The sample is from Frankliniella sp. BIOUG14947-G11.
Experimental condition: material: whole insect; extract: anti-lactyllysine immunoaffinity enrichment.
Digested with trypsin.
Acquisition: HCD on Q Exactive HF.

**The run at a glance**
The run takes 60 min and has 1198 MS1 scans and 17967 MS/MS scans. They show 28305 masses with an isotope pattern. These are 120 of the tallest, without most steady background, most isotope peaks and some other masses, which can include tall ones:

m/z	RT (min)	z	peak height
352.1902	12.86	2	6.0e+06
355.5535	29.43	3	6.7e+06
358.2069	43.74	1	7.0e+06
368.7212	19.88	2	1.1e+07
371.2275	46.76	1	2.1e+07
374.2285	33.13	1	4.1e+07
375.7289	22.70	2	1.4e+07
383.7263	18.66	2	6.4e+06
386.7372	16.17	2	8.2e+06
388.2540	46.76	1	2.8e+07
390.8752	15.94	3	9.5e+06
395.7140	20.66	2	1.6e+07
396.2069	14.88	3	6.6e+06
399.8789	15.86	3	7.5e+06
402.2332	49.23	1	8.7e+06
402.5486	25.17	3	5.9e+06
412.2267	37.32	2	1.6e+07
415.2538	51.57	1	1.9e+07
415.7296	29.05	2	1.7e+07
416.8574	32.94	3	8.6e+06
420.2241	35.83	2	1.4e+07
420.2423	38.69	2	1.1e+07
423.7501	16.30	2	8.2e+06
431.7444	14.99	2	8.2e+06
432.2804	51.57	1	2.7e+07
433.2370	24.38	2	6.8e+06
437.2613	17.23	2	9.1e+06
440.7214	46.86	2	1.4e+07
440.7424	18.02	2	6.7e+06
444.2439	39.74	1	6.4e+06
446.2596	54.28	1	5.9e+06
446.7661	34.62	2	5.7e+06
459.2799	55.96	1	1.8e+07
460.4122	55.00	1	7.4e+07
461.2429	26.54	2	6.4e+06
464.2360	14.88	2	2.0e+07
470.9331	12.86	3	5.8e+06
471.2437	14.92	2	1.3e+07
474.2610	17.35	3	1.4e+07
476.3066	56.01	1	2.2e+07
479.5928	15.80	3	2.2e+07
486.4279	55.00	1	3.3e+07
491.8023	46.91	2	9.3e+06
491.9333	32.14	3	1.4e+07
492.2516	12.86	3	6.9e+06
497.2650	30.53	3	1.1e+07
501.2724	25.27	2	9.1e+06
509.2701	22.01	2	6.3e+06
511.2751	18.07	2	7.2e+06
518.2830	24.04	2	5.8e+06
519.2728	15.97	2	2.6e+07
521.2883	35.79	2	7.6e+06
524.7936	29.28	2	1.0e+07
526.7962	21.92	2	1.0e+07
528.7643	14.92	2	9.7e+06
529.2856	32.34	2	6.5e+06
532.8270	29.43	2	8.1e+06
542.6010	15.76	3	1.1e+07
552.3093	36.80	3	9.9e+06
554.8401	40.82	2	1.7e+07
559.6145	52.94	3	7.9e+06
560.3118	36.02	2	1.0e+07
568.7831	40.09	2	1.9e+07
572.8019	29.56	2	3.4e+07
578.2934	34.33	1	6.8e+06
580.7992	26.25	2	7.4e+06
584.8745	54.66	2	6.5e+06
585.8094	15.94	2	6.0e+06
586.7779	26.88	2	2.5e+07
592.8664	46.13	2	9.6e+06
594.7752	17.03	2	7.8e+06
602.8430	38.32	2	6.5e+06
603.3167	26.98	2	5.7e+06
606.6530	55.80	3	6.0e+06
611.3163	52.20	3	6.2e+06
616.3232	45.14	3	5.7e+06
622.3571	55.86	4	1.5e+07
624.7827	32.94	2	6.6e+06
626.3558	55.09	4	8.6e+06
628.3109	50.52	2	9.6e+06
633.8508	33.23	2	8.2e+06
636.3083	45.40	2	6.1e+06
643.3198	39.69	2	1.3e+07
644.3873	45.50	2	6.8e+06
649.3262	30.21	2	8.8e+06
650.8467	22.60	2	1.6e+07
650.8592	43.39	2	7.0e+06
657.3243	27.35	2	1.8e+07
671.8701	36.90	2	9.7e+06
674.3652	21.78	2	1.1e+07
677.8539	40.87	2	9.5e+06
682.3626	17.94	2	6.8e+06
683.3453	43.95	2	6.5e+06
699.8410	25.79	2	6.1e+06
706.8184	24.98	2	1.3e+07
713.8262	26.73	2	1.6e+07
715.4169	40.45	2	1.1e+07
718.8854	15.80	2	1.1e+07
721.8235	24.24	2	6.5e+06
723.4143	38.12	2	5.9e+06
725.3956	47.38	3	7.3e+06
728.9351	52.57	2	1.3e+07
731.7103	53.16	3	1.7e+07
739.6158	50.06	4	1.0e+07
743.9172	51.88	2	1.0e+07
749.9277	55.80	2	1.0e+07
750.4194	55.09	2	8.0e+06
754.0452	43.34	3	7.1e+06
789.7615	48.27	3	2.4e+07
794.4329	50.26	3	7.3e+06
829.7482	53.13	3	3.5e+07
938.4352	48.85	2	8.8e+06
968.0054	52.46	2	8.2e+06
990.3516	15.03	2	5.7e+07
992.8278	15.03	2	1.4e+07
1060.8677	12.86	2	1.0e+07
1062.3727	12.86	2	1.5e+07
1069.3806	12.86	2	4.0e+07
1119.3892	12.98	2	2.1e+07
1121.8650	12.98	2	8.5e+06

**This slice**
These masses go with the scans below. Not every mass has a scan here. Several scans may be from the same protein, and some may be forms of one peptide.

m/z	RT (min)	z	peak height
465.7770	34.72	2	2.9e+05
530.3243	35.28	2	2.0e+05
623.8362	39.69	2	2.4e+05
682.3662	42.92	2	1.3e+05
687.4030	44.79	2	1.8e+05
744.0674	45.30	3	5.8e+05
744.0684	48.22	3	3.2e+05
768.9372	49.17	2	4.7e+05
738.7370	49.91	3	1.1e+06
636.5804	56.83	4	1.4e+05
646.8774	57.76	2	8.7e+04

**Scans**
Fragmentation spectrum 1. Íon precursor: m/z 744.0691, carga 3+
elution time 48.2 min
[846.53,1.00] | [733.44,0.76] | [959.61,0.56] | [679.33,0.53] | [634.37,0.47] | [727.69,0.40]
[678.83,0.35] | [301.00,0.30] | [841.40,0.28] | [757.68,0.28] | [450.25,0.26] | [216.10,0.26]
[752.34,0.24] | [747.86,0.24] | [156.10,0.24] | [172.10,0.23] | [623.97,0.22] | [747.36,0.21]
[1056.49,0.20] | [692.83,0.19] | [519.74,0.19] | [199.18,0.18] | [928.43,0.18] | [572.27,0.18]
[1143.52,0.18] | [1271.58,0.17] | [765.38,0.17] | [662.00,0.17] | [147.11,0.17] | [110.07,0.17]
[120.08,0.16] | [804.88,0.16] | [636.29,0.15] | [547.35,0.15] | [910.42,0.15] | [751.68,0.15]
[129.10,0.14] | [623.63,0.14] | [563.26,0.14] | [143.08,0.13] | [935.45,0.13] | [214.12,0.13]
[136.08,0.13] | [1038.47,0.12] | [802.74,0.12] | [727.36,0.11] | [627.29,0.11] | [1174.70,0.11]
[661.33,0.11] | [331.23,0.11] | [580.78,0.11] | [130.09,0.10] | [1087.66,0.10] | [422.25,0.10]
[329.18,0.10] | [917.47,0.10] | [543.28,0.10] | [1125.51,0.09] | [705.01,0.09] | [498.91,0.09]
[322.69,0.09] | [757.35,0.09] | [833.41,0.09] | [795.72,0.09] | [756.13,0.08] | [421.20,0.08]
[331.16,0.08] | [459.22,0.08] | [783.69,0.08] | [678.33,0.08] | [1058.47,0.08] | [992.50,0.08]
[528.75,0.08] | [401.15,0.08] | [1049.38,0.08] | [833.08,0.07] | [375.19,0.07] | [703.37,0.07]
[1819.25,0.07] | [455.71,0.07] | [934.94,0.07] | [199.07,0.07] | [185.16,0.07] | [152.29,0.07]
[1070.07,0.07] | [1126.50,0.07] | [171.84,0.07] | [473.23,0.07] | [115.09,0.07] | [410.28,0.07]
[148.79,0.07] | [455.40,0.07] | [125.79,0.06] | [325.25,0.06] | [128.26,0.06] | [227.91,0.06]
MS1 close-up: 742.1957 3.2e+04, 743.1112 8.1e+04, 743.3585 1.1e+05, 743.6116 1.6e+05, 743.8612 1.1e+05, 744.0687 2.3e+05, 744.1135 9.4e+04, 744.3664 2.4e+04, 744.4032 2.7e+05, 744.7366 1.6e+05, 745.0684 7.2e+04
Top hit: AAAVHPMYSQSQLLVSK(+86.04)ALK as its M+2 isotope
Estimated probability: 0.90
Source protein: Vitellogenin-1-like (LOC127748935, A0A9C6TUZ5, Frankliniella occidentalis)
Identified fragments: 841.40 is b8+, 450.25 is b5+, 1056.49 is b10+, 692.83 is b13++, 519.74 is b10-H2O++, 928.43 is b9+, 572.27 is b11++, 1143.52 is b11+, 1271.58 is b12+, 147.11 is y1+, 110.07 is H immonium, 636.29 is b12++, 910.42 is b9-H2O+, 129.10 is y1-H2O+, 563.26 is b11-H2O++, 143.08 is b2+, 214.12 is b3+, 136.08 is Y immonium, 1038.47 is b10-H2O+, 627.29 is b12-H2O++, 331.23 is y3+, 130.09 is y1-NH3+, 422.25 is a5+, 329.18 is int SQL, 1125.51 is b11-H2O+, 421.20 is b8++, 528.75 is b10++, 455.71 is b9-H2O++, 1126.50 is b11-NH3+, 115.09 is a2+

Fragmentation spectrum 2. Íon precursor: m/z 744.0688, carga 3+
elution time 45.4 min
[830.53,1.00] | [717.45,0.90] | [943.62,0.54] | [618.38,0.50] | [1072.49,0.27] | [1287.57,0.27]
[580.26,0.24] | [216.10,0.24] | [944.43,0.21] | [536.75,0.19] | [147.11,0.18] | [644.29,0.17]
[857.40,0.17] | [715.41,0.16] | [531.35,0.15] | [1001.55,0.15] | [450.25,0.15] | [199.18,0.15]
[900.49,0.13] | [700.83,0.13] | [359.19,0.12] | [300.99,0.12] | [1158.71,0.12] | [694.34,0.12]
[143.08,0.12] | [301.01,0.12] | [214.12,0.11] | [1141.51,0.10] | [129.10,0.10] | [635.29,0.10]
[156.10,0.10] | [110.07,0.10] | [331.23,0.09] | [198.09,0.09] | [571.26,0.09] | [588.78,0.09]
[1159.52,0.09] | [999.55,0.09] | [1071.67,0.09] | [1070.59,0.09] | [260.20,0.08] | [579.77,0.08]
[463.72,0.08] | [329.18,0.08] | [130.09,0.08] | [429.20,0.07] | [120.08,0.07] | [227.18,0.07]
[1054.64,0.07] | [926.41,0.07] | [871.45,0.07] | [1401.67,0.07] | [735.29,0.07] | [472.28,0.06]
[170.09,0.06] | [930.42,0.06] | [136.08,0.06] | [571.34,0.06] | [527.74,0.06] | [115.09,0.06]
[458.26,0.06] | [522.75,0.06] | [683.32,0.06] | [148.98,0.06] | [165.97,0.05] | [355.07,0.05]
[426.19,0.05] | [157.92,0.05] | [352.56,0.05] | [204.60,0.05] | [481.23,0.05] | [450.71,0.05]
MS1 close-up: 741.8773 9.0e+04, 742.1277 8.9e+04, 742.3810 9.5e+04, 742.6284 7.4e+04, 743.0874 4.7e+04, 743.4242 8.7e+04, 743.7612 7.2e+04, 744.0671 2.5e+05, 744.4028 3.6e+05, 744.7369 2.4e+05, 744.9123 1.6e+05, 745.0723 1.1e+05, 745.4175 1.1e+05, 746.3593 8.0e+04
Top hit: AAAVHPM(+15.99)YSQSQLLVSK(+72.02)ALK
Estimated probability: 0.90
Source protein: Vitellogenin-1-like (LOC127748935, A0A9C6TUZ5, Frankliniella occidentalis)
Identified fragments: 830.53 is y7+, 717.45 is y6+, 943.62 is y8+, 618.38 is y5+, 1072.49 is b10+, 1287.57 is b12+, 580.26 is b11++, 216.10 is int SQ, 944.43 is b9+, 536.75 is b10++, 147.11 is y1+, 644.29 is b12++, 857.40 is b8+, 531.35 is y4+, 450.25 is b5+, 199.18 is int LL-CO, 700.83 is b13++, 359.19 is int SK(+72.02)A, 1158.71 is y10+, 694.34 is b7+, 143.08 is b2+, 214.12 is b3+, 1141.51 is b11-H2O+, 129.10 is y1-H2O+, 635.29 is b12-H2O++, 110.07 is H immonium, 331.23 is y3+, 198.09 is int SQ-H2O, 571.26 is b11-H2O++, 1159.52 is b11+, 1071.67 is y9+, 260.20 is y2+, 463.72 is b9-H2O++, 329.18 is int SQL, 130.09 is y1-NH3+, 429.20 is b8++, 227.18 is int LL, 1054.64 is y9-NH3+, 926.41 is b9-H2O+, 472.28 is int SK(+72.02)AL, 136.08 is Y immonium, 571.34 is y10-NH3++, 527.74 is b10-H2O++, 115.09 is a2+, 458.26 is int VSK(+72.02)A

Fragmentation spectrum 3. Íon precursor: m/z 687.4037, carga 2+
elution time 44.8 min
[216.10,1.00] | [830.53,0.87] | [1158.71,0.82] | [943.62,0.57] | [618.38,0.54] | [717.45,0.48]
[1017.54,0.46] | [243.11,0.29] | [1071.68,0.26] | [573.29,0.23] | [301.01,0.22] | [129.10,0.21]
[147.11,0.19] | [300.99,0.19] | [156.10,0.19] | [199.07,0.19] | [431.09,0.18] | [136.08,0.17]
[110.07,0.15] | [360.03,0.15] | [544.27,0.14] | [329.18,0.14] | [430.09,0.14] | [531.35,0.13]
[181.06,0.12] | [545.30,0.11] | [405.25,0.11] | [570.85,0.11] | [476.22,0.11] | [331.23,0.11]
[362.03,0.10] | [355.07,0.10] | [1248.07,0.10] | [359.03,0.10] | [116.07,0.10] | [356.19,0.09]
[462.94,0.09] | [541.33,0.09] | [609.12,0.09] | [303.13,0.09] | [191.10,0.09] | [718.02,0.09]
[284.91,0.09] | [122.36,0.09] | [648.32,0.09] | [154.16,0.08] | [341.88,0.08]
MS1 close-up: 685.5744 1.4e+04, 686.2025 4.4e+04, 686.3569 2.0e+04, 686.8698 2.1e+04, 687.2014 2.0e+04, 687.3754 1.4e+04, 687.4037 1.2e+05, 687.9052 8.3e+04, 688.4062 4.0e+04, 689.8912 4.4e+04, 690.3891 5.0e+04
Against scan 2, the neutral mass is about 856.39 Da lighter. Shared peaks include scan 2's y3+, y4+, y5+, y6+, y7+, y8+, y9+ and y10+. Shifted by that mass: that scan's b10+ to 216.10 (b2+ here), b11+ to 303.13 (b3+ here).
Top hit: SQSQLLVSK(+72.02)ALK
Estimated probability: 0.90
Source protein: Vitellogenin-1-like (LOC127748935, A0A9C6TUZ5, Frankliniella occidentalis)
Identified fragments: 216.10 is b2+, 830.53 is y7+, 1158.71 is y10+, 943.62 is y8+, 618.38 is y5+, 717.45 is y6+, 1071.68 is y9+, 129.10 is y1-H2O+, 147.11 is y1+, 199.07 is b2-NH3+, 544.27 is b5+, 329.18 is int SQL, 531.35 is y4+, 570.85 is y10-H2O++, 331.23 is y3+, 303.13 is b3+

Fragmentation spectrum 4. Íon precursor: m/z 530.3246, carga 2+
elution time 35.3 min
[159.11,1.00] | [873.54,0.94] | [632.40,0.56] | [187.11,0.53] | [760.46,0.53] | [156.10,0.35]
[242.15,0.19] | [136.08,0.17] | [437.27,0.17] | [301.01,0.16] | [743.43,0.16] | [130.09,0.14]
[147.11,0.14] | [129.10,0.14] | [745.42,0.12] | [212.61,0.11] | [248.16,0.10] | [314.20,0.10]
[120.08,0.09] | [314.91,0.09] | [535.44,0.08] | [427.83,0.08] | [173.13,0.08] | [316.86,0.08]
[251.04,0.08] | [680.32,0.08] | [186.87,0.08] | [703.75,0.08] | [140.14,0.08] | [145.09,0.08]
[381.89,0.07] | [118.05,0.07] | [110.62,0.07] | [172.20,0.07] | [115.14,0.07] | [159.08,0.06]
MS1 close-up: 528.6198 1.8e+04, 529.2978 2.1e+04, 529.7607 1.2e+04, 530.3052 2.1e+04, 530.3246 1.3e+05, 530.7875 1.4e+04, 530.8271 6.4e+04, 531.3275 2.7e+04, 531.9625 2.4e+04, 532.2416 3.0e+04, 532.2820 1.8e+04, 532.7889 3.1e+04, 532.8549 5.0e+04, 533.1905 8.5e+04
Top hit: SVLQAK(+72.02)LTK
Estimated probability: 0.85
Other candidates: none of these 0.15
Source protein: Calcium-transporting ATPase (LOC113210006, A0A9C6X617, Frankliniella occidentalis)
Identified fragments: 159.11 is a2+, 873.54 is y7+, 632.40 is y5+, 187.11 is b2+, 760.46 is y6+, 242.15 is int LQ, 437.27 is y7++, 743.43 is y6-NH3+, 130.09 is y1-NH3+, 147.11 is y1+, 129.10 is y1-H2O+, 248.16 is y2+, 314.20 is int K(+72.02)L

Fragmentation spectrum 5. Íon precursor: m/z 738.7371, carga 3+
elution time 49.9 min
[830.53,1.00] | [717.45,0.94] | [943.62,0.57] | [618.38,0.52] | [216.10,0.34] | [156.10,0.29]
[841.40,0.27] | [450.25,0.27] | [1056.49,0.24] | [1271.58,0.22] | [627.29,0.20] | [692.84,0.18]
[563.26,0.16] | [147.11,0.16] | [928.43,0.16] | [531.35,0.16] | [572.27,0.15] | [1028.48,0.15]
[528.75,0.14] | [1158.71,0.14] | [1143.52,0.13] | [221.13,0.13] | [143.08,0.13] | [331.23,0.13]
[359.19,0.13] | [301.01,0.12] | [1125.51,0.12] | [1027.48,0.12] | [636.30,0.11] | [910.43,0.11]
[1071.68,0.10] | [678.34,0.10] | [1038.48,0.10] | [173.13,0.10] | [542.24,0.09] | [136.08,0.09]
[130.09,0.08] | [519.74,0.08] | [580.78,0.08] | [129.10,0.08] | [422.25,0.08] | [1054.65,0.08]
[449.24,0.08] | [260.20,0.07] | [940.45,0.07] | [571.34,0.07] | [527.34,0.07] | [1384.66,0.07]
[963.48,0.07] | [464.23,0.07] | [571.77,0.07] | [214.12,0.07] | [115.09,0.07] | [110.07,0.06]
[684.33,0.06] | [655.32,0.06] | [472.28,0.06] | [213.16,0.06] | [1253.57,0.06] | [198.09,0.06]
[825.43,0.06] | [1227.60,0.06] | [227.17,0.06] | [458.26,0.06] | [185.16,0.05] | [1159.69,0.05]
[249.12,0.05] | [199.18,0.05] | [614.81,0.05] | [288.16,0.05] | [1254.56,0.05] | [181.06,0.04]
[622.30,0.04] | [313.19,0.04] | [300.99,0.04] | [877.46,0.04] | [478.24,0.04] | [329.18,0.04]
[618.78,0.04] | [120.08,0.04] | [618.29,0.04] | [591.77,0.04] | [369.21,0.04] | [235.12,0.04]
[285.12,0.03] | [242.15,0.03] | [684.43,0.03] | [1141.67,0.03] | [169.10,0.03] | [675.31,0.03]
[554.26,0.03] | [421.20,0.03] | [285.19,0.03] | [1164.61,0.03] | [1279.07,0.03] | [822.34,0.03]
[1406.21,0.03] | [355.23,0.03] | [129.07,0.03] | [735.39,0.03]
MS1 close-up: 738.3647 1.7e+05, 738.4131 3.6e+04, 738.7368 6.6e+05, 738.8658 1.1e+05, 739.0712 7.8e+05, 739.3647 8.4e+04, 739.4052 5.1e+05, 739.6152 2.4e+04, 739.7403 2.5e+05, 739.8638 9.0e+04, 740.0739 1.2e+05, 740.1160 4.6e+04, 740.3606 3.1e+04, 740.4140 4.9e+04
Against scan 2, the neutral mass is about 16.00 Da lighter. Shared peaks include that scan's y3+, y4+, y5+, y6+, y7+, y8+, y9+ and y10+. Moved by the same mass, divided by the ion's charge: scan 2's b7+ to 678.34, b8+ to 841.40, b8++ to 421.20, b9+ to 928.43, b10+ to 1056.49.
Top hit: AAAVHPMYSQSQLLVSK(+72.02)ALK
Estimated probability: 0.90
Source protein: Vitellogenin-1-like (LOC127748935, A0A9C6TUZ5, Frankliniella occidentalis)
Identified fragments: 830.53 is y7+, 717.45 is y6+, 943.62 is y8+, 618.38 is y5+, 216.10 is int SQ, 841.40 is b8+, 450.25 is b5+, 1056.49 is b10+, 1271.58 is b12+, 627.29 is b12-H2O++, 692.84 is b13++, 563.26 is b11-H2O++, 147.11 is y1+, 928.43 is b9+, 531.35 is y4+, 572.27 is b11++, 528.75 is b10++, 1158.71 is y10+, 1143.52 is b11+, 143.08 is b2+, 331.23 is y3+, 359.19 is int SK(+72.02)A, 1125.51 is b11-H2O+, 636.30 is b12++, 910.43 is b9-H2O+, 1071.68 is y9+, 678.34 is b7+, 1038.48 is b10-H2O+, 136.08 is Y immonium, 130.09 is y1-NH3+, 519.74 is b10-H2O++, 129.10 is y1-H2O+, 422.25 is a5+, 1054.65 is y9-NH3+, 260.20 is y2+, 571.34 is y10-NH3++, 527.34 is y9-H2O++, 1384.66 is b13+, 214.12 is b3+, 115.09 is a2+, 110.07 is H immonium, 684.33 is b13-NH3++, 472.28 is int SK(+72.02)AL, 213.16 is int LV, 1253.57 is b12-H2O+, 198.09 is int SQ-H2O, 227.17 is int LL, 458.26 is int VSK(+72.02)A, 185.16 is int LV-CO, 199.18 is int LL-CO, 288.16 is int SK(+72.02), 1254.56 is b12-NH3+, 313.19 is b4+, 329.18 is int SQL, 235.12 is int HP, 242.15 is int QL, 1141.67 is y10-NH3+, 421.20 is b8++, 285.19 is a4+, 355.23 is int QLL

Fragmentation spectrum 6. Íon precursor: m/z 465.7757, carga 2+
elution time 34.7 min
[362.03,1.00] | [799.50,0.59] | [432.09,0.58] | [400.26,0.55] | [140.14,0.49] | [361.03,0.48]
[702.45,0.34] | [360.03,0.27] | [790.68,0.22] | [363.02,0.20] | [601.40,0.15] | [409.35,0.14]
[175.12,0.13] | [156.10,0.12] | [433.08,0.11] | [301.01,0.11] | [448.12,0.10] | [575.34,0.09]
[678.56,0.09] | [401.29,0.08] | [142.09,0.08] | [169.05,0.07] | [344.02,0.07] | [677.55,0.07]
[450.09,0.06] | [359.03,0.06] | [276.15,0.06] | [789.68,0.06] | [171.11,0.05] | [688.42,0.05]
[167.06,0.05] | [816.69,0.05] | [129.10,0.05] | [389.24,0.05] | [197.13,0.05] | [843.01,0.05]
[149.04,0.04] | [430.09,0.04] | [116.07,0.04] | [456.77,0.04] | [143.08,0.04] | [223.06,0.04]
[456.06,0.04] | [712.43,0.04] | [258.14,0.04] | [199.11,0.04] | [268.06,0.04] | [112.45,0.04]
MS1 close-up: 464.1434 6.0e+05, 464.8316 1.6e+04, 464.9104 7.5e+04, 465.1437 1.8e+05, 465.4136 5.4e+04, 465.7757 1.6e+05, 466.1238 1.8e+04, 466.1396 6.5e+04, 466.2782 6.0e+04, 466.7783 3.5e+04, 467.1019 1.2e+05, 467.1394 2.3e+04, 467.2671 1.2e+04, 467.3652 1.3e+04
Top hit: MPTK(+72.02)ILR
Estimated probability: 0.90
Source protein: Small ribosomal subunit protein uS10 (LOC113206564, A0A6J1SIR5, Frankliniella occidentalis)
Identified fragments: 799.50 is y6+, 400.26 is y6++, 702.45 is y5+, 601.40 is y4+, 175.12 is y1+, 401.29 is y3+, 456.77 is prec-H2O++

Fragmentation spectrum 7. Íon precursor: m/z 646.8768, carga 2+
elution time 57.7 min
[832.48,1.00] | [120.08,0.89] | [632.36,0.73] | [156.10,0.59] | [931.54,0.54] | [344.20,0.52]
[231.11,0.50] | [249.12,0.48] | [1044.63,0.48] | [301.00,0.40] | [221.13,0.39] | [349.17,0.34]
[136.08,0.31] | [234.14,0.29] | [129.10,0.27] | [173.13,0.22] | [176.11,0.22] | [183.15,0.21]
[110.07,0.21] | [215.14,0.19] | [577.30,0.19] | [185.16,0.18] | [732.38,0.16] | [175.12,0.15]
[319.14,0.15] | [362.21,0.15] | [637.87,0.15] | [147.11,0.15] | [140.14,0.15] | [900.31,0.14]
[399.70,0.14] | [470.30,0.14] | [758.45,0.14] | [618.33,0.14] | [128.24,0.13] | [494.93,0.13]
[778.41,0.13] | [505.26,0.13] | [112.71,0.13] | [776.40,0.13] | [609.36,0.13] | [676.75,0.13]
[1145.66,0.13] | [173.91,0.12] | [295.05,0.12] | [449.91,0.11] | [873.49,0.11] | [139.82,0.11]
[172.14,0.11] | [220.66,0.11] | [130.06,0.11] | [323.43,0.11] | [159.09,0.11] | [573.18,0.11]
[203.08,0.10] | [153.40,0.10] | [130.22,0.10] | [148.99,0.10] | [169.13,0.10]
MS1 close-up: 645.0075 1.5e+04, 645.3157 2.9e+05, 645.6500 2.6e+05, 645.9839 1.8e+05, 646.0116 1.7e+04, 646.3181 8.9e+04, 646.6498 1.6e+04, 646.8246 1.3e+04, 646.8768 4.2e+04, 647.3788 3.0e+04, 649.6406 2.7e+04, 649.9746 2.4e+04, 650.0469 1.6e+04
Top hit: FTLVK(+72.02)GIIDSK
Estimated probability: 0.90
Source protein: Calcium-transporting ATPase (LOC113210006, A0A9C6X617, Frankliniella occidentalis)
Identified fragments: 832.48 is y7+, 120.08 is F immonium, 632.36 is y6+, 931.54 is y8+, 344.20 is b3-H2O+, 231.11 is b2-H2O+, 249.12 is b2+, 1044.63 is y9+, 221.13 is a2+, 349.17 is y3+, 234.14 is y2+, 129.10 is y1-H2O+, 215.14 is int TL, 362.21 is b3+, 637.87 is prec-H2O++, 147.11 is y1+, 470.30 is int LVK(+72.02)G

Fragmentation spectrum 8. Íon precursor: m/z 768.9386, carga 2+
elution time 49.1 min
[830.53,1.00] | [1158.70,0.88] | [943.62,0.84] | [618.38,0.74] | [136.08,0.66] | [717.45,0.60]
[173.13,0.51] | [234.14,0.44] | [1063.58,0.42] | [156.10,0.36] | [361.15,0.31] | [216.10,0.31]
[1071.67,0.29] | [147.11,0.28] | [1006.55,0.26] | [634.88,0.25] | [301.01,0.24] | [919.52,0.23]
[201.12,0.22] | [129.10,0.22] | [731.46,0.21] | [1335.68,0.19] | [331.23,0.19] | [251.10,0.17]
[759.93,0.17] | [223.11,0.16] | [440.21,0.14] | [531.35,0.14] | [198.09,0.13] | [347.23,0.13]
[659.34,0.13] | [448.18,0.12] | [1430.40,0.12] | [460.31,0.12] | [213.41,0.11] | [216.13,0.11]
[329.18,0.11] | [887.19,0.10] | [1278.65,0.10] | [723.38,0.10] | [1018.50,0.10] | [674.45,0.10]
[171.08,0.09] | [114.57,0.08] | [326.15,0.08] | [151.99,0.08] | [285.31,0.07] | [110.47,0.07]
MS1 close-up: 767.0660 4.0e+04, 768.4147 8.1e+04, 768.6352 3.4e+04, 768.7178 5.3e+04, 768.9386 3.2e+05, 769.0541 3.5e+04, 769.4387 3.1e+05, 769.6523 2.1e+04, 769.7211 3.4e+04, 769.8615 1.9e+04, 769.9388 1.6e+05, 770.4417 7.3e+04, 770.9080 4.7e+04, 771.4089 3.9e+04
Relative to scan 3, the neutral mass is about 163.07 Da heavier. Recurring here: that scan's y3+, y4+, y5+, y6+, y7+, y8+, y9+ and y10+.
Top hit: YSQSQLLVSK(+72.02)ALK
Estimated probability: 0.90
Source protein: Vitellogenin-1-like (LOC127748935, A0A9C6TUZ5, Frankliniella occidentalis)
Identified fragments: 830.53 is y7+, 1158.70 is y10+, 943.62 is y8+, 618.38 is y5+, 136.08 is Y immonium, 717.45 is y6+, 361.15 is b3-H2O+, 216.10 is int SQ, 1071.67 is y9+, 147.11 is y1+, 634.88 is y11-H2O++, 129.10 is y1-H2O+, 331.23 is y3+, 251.10 is b2+, 759.93 is prec-H2O++, 223.11 is a2+, 531.35 is y4+, 198.09 is int SQ-H2O, 448.18 is b4-H2O+, 329.18 is int SQL

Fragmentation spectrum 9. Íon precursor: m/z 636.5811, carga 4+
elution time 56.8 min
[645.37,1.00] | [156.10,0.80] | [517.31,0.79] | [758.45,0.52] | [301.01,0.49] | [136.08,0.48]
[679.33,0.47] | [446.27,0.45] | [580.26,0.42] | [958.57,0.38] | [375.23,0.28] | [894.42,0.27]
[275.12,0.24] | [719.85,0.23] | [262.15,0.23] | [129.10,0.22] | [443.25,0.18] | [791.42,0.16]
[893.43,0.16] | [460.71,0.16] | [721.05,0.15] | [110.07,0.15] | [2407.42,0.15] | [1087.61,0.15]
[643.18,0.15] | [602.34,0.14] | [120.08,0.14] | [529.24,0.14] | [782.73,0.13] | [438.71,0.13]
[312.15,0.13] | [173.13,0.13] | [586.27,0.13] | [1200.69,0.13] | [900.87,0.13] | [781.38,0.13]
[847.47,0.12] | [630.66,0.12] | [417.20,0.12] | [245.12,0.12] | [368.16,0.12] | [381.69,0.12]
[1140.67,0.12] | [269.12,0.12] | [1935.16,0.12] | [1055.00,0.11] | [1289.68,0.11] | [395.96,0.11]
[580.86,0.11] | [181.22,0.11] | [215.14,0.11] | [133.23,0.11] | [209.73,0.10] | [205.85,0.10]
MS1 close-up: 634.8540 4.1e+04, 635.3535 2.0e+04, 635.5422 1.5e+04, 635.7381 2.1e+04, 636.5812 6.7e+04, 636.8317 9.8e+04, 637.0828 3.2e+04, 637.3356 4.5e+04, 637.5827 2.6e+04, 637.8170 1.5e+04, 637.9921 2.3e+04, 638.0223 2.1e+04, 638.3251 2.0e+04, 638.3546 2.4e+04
Top hit: HHAAYVTNYNATLEK(+72.02)LQAAISR
Estimated probability: 0.90
Source protein: Superoxide dismutase (LOC113209492, A0A6J1SPH7, Frankliniella occidentalis)
Identified fragments: 645.37 is y6+, 517.31 is y5+, 758.45 is y7+, 136.08 is Y immonium, 679.33 is b6+, 446.27 is y4+, 580.26 is b5+, 958.57 is y8+, 375.23 is y3+, 894.42 is b8+, 275.12 is b2+, 719.85 is b13-H2O++, 262.15 is y2+, 443.25 is int LEK(+72.02), 893.43 is b15++, 110.07 is H immonium, 1087.61 is y9+, 529.24 is b9++, 438.71 is b8-H2O++, 586.27 is b10++, 1200.69 is y10+, 417.20 is b4+, 245.12 is y2-NH3+, 381.69 is b7-H2O++, 215.14 is int TL

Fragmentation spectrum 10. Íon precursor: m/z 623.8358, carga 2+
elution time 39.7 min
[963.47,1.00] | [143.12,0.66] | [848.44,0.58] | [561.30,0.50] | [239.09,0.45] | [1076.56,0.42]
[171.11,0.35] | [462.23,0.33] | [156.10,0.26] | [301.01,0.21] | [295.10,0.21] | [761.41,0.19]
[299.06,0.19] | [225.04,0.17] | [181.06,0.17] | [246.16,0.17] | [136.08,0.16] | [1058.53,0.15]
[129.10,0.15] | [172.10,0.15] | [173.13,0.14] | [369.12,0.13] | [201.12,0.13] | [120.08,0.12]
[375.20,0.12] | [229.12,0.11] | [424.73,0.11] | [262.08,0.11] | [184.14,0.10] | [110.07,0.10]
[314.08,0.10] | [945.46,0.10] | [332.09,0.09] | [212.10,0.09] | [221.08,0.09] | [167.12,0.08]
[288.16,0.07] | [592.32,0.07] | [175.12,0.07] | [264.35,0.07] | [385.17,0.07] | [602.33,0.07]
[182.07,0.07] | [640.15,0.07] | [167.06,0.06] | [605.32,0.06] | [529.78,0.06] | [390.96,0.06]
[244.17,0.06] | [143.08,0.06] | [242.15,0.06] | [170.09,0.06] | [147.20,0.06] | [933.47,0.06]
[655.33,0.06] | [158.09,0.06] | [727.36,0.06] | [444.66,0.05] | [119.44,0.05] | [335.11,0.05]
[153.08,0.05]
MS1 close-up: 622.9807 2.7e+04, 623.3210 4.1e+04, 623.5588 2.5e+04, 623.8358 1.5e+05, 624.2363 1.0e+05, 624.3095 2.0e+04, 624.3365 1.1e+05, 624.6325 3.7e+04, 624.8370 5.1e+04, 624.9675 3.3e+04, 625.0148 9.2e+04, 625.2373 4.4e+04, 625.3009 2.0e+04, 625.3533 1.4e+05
Top hit: GIIDSK(+72.02)VSEAR
Estimated probability: 0.90
Source protein: Calcium-transporting ATPase (LOC113210006, A0A9C6X617, Frankliniella occidentalis)
Identified fragments: 963.47 is y8+, 143.12 is a2+, 848.44 is y7+, 561.30 is y5+, 1076.56 is y9+, 171.11 is b2+, 462.23 is y4+, 761.41 is y6+, 246.16 is y2+, 201.12 is int ID-CO, 375.20 is y3+, 229.12 is int ID, 424.73 is y7++, 945.46 is y8-H2O+, 288.16 is int SK(+72.02), 175.12 is y1+, 529.78 is y9-H2O++, 158.09 is y1-NH3+

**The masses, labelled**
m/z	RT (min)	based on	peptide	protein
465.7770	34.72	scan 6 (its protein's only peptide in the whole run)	MPTK(+72.02)ILR	Small ribosomal subunit protein uS10 (A0A6J1SIR5) (rests on one peptide)
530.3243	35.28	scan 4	SVLQAK(+72.02)LTK	Calcium-transporting ATPase (A0A9C6X617)
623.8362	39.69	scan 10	GIIDSK(+72.02)VSEAR	Calcium-transporting ATPase (A0A9C6X617)
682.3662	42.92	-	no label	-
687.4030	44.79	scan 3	SQSQLLVSK(+72.02)ALK	Vitellogenin-1-like (A0A9C6TUZ5)
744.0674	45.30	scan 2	AAAVHPM(+15.99)YSQSQLLVSK(+72.02)ALK	Vitellogenin-1-like (A0A9C6TUZ5)
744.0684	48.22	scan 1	AAAVHPMYSQSQLLVSK(+86.04)ALK as its M+2 isotope	Vitellogenin-1-like (A0A9C6TUZ5)
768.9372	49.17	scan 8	YSQSQLLVSK(+72.02)ALK	Vitellogenin-1-like (A0A9C6TUZ5)
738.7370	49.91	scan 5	AAAVHPMYSQSQLLVSK(+72.02)ALK	Vitellogenin-1-like (A0A9C6TUZ5)
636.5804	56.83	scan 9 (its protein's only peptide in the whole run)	HHAAYVTNYNATLEK(+72.02)LQAAISR	Superoxide dismutase (A0A6J1SPH7) (rests on one peptide)
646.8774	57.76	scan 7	FTLVK(+72.02)GIIDSK	Calcium-transporting ATPase (A0A9C6X617)

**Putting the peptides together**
- Scans 1, 2, 3, 5 and 8: 3 peptides of Vitellogenin-1-like (LOC127748935, A0A9C6TUZ5, Frankliniella occidentalis). These scans cover residues 199-218 of its 561 residues.
- Scans 4, 7 and 10: 3 peptides of Calcium-transporting ATPase (LOC113210006, A0A9C6X617, Frankliniella occidentalis). These scans cover residues 347-355 and 766-781 of its 1203 residues.